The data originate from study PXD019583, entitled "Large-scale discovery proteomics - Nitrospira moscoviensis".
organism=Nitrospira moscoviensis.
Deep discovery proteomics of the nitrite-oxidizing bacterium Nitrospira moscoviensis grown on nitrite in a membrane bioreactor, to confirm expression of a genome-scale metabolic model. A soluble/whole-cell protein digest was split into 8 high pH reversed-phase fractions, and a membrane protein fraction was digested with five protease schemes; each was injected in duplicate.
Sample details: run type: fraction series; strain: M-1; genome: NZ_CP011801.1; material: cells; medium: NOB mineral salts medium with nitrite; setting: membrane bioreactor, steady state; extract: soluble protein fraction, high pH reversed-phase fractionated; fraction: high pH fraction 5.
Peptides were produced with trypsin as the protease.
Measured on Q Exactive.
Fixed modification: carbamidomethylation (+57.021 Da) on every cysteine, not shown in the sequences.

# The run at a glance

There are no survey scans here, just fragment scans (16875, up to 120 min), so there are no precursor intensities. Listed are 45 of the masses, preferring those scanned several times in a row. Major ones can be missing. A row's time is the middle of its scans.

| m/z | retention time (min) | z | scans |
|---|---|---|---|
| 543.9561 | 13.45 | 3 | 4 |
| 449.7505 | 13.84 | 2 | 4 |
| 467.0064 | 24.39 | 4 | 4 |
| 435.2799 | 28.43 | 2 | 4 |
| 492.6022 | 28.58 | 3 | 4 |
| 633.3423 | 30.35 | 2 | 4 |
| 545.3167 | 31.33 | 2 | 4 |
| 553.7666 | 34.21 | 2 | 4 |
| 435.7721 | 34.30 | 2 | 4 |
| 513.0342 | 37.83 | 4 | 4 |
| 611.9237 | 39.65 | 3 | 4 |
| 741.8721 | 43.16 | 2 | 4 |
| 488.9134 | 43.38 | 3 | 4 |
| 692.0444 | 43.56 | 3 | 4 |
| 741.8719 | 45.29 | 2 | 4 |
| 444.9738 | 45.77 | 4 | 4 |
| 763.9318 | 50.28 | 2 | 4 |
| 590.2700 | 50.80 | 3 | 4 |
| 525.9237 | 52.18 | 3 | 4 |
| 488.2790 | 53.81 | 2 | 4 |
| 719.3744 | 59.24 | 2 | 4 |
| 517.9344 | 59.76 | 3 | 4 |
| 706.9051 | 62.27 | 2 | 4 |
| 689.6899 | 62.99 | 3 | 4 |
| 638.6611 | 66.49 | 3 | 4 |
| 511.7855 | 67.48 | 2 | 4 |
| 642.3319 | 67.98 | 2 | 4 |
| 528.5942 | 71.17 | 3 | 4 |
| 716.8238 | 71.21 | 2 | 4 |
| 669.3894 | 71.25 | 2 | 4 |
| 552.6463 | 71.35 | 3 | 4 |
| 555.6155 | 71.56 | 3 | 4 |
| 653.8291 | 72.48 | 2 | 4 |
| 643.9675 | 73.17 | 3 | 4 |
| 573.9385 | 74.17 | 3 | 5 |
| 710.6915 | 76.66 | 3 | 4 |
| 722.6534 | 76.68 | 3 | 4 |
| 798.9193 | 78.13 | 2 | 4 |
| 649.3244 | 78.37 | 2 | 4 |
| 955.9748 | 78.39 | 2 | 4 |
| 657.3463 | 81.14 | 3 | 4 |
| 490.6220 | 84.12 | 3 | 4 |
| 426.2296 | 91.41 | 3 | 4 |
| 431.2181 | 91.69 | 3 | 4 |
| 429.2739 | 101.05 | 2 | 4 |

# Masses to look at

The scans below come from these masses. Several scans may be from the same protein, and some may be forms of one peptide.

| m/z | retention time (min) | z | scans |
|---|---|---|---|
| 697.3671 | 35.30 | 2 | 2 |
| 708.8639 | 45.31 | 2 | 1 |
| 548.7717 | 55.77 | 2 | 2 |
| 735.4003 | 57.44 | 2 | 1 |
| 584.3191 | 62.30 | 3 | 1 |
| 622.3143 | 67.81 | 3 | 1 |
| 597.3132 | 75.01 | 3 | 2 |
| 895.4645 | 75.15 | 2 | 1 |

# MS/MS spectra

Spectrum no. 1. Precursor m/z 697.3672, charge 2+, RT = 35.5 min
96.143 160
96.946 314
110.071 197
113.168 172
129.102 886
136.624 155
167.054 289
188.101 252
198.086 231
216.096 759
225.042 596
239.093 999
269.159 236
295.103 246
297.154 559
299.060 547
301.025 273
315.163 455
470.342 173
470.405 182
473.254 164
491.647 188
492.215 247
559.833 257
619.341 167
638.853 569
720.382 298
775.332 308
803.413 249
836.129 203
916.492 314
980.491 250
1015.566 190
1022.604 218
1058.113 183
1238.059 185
ID: NTVVIM[+15.9949]TSNIGTK
Est. probability: 90%
Annotated peaks: 619.341 [y6], 720.382 [y7], 980.491 [y9], 216.096 [b2], 315.163 [b3], 129.102 [y1-H2O], 1015.566 [y10-CH4SO], 198.086 [b2-H2O], 297.154 [b3-H2O], 188.101 [a2]

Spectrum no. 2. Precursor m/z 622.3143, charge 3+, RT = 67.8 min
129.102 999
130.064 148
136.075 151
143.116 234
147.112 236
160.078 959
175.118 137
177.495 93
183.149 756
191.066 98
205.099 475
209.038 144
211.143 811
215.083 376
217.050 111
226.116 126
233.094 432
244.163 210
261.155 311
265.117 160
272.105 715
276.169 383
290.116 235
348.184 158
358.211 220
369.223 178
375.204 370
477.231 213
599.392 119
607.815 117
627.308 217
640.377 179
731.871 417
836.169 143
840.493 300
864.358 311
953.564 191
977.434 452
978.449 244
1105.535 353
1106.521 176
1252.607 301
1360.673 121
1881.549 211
ID: MTGIPLFKLEEEESNK
Est. probability: 99%
Annotated peaks: 147.112 [y1], 261.155 [y2], 348.184 [y3], 477.231 [y4], 864.358 [y7], 977.434 [y8], 1105.535 [y9], 1252.607 [y10], 731.871 [y12^2], 233.094 [b2], 290.116 [b3], 129.102 [y1-H2O], 215.083 [b2-H2O], 272.105 [b3-H2O], 205.099 [a2], 358.211 [internal PLF], 599.392 [internal PLFKL]

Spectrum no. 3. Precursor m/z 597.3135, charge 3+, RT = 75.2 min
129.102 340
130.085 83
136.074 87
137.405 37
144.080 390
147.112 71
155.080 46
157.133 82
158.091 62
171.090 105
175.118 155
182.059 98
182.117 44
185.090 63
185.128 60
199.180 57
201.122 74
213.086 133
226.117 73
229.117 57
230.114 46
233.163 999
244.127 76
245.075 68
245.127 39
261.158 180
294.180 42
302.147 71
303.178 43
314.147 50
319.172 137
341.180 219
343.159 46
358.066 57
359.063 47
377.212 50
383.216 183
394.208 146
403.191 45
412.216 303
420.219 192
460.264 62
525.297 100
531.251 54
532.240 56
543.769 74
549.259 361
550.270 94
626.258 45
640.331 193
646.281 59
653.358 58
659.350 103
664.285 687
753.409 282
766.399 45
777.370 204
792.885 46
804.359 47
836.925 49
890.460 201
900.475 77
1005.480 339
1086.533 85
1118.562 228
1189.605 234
ID: FLPDKAIDLIDETGSR
Est. probability: 99%
Annotated peaks: 175.118 [y1], 319.172 [y3], 420.219 [y4], 549.259 [y5], 664.285 [y6], 777.370 [y7], 890.460 [y8], 1005.480 [y9], 1118.562 [y10], 1189.605 [y11], 659.350 [y12^2], 261.158 [b2], 900.475 [b8], 158.091 [y1-NH3], 245.127 [y2-NH3], 302.147 [y3-NH3], 403.191 [y4-NH3], 531.251 [y5-H2O], 646.281 [y6-H2O], 233.163 [a2], 157.133 [internal AI-CO], 185.090 [internal PD-CO], 185.128 [internal AI], 201.122 [internal ID-CO], 213.086 [internal PD], 229.117 [internal ID], 244.127 [internal DK], 245.075 [internal DE], 341.180 [internal PDK], 412.216 [internal PDKA], 525.297 [internal PDKAI], 640.331 [internal PDKAID]

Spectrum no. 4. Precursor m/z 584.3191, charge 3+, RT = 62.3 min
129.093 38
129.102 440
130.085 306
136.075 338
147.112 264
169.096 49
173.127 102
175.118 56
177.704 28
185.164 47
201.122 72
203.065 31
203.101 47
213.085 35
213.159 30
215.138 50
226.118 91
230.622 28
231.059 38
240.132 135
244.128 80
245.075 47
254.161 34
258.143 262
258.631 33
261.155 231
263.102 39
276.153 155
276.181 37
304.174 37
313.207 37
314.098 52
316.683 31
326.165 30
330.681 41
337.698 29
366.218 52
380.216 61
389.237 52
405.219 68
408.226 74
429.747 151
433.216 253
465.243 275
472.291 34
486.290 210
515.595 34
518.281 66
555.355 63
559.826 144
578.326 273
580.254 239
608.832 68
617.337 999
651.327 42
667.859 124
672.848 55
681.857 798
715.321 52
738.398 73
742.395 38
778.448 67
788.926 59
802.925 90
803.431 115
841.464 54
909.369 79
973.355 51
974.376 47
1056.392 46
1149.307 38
ID: RRPYSVVLFDEIEK
Est. probability: 99%
Annotated peaks: 147.112 [y1], 276.153 [y2], 389.237 [y3], 518.281 [y4], 313.207 [b2], 330.681 [b5^2], 380.216 [b6^2], 429.747 [b7^2], 486.290 [b8^2], 559.826 [b9^2], 617.337 [b10^2], 681.857 [b11^2], 738.398 [b12^2], 802.925 [b13^2], 129.102 [y1-H2O], 130.085 [y1-NH3], 258.143 [y2-H2O], 788.926 [y13-H2O^2], 742.395 [b6-NH3], 841.464 [b7-NH3], 608.832 [b10-NH3^2], 672.848 [b11-H2O^2], 185.164 [internal VL-CO], 213.159 [internal VL], 245.075 [internal DE], 254.161 [internal RP], 263.102 [internal FD], 136.075 [imm. Y], 803.431 [b13^2 13C]

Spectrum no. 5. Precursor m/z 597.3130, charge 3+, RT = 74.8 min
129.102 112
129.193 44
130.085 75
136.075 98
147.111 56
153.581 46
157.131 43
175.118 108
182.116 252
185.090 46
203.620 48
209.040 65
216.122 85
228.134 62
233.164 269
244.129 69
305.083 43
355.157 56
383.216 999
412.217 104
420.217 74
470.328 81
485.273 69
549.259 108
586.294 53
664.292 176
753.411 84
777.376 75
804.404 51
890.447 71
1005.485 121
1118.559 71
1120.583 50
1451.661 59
The same precursor as scan 3 and at about the same time. The peaks in common include scan 3's y1, y4, y5, y6, y7, y8, y9 and y10.
ID: FLPDKAIDLIDETGSR
Est. probability: 99%
Annotated peaks: 175.118 [y1], 420.217 [y4], 549.259 [y5], 664.292 [y6], 777.376 [y7], 890.447 [y8], 1005.485 [y9], 1118.559 [y10], 586.294 [y11-H2O^2], 233.164 [a2], 412.217 [internal PDKA]

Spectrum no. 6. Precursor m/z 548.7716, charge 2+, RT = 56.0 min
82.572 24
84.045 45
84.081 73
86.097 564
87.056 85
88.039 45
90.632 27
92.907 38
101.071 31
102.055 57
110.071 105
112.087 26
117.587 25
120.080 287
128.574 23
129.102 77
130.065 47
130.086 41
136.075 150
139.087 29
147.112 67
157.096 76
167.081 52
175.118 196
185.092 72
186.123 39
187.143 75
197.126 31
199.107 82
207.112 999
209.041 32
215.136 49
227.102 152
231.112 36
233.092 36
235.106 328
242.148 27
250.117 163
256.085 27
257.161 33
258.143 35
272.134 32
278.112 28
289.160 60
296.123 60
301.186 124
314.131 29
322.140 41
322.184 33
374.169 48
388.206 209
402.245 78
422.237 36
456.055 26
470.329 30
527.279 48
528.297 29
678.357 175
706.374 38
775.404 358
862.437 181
ID: SFSPEFLNR
Est. probability: 99%
Annotated peaks: 175.118 [y1], 289.160 [y2], 402.245 [y3], 678.357 [y5], 775.404 [y6], 388.206 [y6^2], 862.437 [y7], 235.106 [b2], 322.140 [b3], 272.134 [y2-NH3], 207.112 [a2], 157.096 [internal SP-CO], 167.081 [internal SP-H2O], 185.092 [internal SP], 199.107 [internal PE-CO], 227.102 [internal PE], 296.123 [internal SPE-H2O], 314.131 [internal SPE], 374.169 [internal PEF], 84.045 [imm. E-H2O], 86.097 [imm. L/I], 87.056 [imm. N], 102.055 [imm. E], 112.087 [imm. R-NH3], 120.080 [imm. F]

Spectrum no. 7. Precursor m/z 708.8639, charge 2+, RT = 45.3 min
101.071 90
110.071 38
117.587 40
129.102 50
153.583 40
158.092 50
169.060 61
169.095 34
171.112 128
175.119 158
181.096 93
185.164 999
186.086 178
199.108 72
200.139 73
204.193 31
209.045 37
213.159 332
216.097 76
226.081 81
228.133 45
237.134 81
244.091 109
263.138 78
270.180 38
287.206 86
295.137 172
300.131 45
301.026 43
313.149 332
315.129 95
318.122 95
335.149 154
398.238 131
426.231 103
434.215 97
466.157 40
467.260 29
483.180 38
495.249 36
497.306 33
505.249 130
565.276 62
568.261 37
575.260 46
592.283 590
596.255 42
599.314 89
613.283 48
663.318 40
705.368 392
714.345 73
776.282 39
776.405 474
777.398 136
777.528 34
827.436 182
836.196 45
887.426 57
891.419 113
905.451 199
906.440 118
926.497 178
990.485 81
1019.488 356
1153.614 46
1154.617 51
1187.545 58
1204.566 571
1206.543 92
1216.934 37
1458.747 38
ID: VIGQNEAISAVCR
Est. probability: 99%
Annotated peaks: 175.119 [y1], 335.149 [y2], 434.215 [y3], 505.249 [y4], 592.283 [y5], 705.368 [y6], 776.405 [y7], 905.451 [y8], 1019.488 [y9], 1204.566 [y11], 213.159 [b2], 270.180 [b3], 398.238 [b4], 158.092 [y1-NH3], 318.122 [y2-NH3], 575.260 [y5-NH3], 565.276 [y10-H2O^2], 1187.545 [y11-NH3], 495.249 [b5-NH3], 185.164 [a2], 171.112 [internal IG], 186.086 [internal GQ], 216.097 [internal NE-CO], 226.081 [internal NE-H2O], 244.091 [internal NE], 300.131 [internal GQN], 315.129 [internal NEA], 101.071 [imm. Q]

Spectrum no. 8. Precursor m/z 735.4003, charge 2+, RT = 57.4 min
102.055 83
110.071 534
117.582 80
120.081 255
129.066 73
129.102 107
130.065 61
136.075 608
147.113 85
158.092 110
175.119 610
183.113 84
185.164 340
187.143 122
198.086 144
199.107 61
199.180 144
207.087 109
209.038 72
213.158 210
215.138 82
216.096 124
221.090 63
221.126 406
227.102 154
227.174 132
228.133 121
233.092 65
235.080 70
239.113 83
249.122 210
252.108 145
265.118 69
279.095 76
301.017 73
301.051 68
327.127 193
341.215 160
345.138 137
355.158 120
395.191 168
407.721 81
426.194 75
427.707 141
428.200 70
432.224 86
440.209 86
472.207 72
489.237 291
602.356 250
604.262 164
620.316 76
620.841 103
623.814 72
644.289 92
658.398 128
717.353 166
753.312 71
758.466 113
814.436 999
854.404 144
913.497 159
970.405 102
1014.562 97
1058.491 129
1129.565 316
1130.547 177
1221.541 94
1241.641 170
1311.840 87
ID: IVQSEVPDNLLSR
Est. probability: 99%
Annotated peaks: 175.119 [y1], 602.356 [y5], 814.436 [y7], 407.721 [y7^2], 913.497 [y8], 1129.565 [y10], 213.158 [b2], 341.215 [b3], 158.092 [y1-NH3], 620.316 [y11-H2O^2], 185.164 [a2], 327.127 [internal PDN], 345.138 [internal QSE], 426.194 [internal VPDN], 440.209 [internal PDNL], 102.055 [imm. E]
Probably mixed in: TFYGFHLDAQDR/2 at m/z 735.34, with 249.122 [b2], 489.237 [y4], 604.262 [y5], 854.404 [y7], 1058.491 [y9]

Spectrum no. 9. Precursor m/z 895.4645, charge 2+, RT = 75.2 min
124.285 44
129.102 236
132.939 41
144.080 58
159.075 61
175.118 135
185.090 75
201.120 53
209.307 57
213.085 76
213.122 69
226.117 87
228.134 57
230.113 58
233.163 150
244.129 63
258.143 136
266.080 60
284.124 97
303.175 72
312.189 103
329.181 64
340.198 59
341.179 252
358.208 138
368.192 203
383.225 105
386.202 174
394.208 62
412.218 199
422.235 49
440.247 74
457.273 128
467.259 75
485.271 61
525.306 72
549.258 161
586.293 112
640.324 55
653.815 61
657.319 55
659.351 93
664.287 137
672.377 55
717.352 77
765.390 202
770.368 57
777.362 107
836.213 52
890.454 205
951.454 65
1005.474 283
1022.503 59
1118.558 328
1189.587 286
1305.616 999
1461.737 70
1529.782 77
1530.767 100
The same neutral mass as scan 5, in a different charge state and at about the same time. Recurring here: scan 5's y1, y5, y6, y7, y8, y9 and y10.
ID: FLPDKAIDLIDETGSR
Est. probability: 99%
Annotated peaks: 175.118 [y1], 549.258 [y5], 664.287 [y6], 777.362 [y7], 890.454 [y8], 1005.474 [y9], 1118.558 [y10], 1189.587 [y11], 659.351 [y12^2], 1529.782 [y14], 765.390 [y14^2], 358.208 [b3], 672.377 [b6], 586.293 [y11-H2O^2], 340.198 [b3-H2O], 233.163 [a2], 341.179 [internal PDK], 412.218 [internal PDKA], 640.324 [internal PDKAID]
Probably mixed in: TGVAGVPGEAFFAGPEGAR/2 at m/z 895.44, with 159.075 [b2], 258.143 [b3], 303.175 [y3], 329.181 [b4], 386.202 [b5], 485.271 [b6], 1022.503 [y10], 1305.616 [y13]

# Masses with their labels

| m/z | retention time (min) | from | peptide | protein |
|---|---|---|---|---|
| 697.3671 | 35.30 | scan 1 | NTVVIM[+15.9949]TSNIGTK | clpC |
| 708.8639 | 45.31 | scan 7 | VIGQNEAISAVCR | clpC |
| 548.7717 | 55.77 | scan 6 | SFSPEFLNR | clpC |
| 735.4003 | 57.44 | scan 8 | IVQSEVPDNLLSR | clpC |
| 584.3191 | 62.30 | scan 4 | RRPYSVVLFDEIEK | clpC |
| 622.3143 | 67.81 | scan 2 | MTGIPLFKLEEEESNK | clpC |
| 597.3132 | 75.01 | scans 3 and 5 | FLPDKAIDLIDETGSR | clpC |
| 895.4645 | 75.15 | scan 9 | FLPDKAIDLIDETGSR | clpC |

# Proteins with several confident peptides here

- Scans 1, 2, 3, 4, 5, 6, 7, 8 and 9: 7 peptides of Negative regulator of genetic competence ClpC/MecB (clpC, A0A0K2GD33). These scans cover residues 222-234, 383-398, 480-495, 507-519, 605-618, 648-660 and 692-700 of its 808 residues.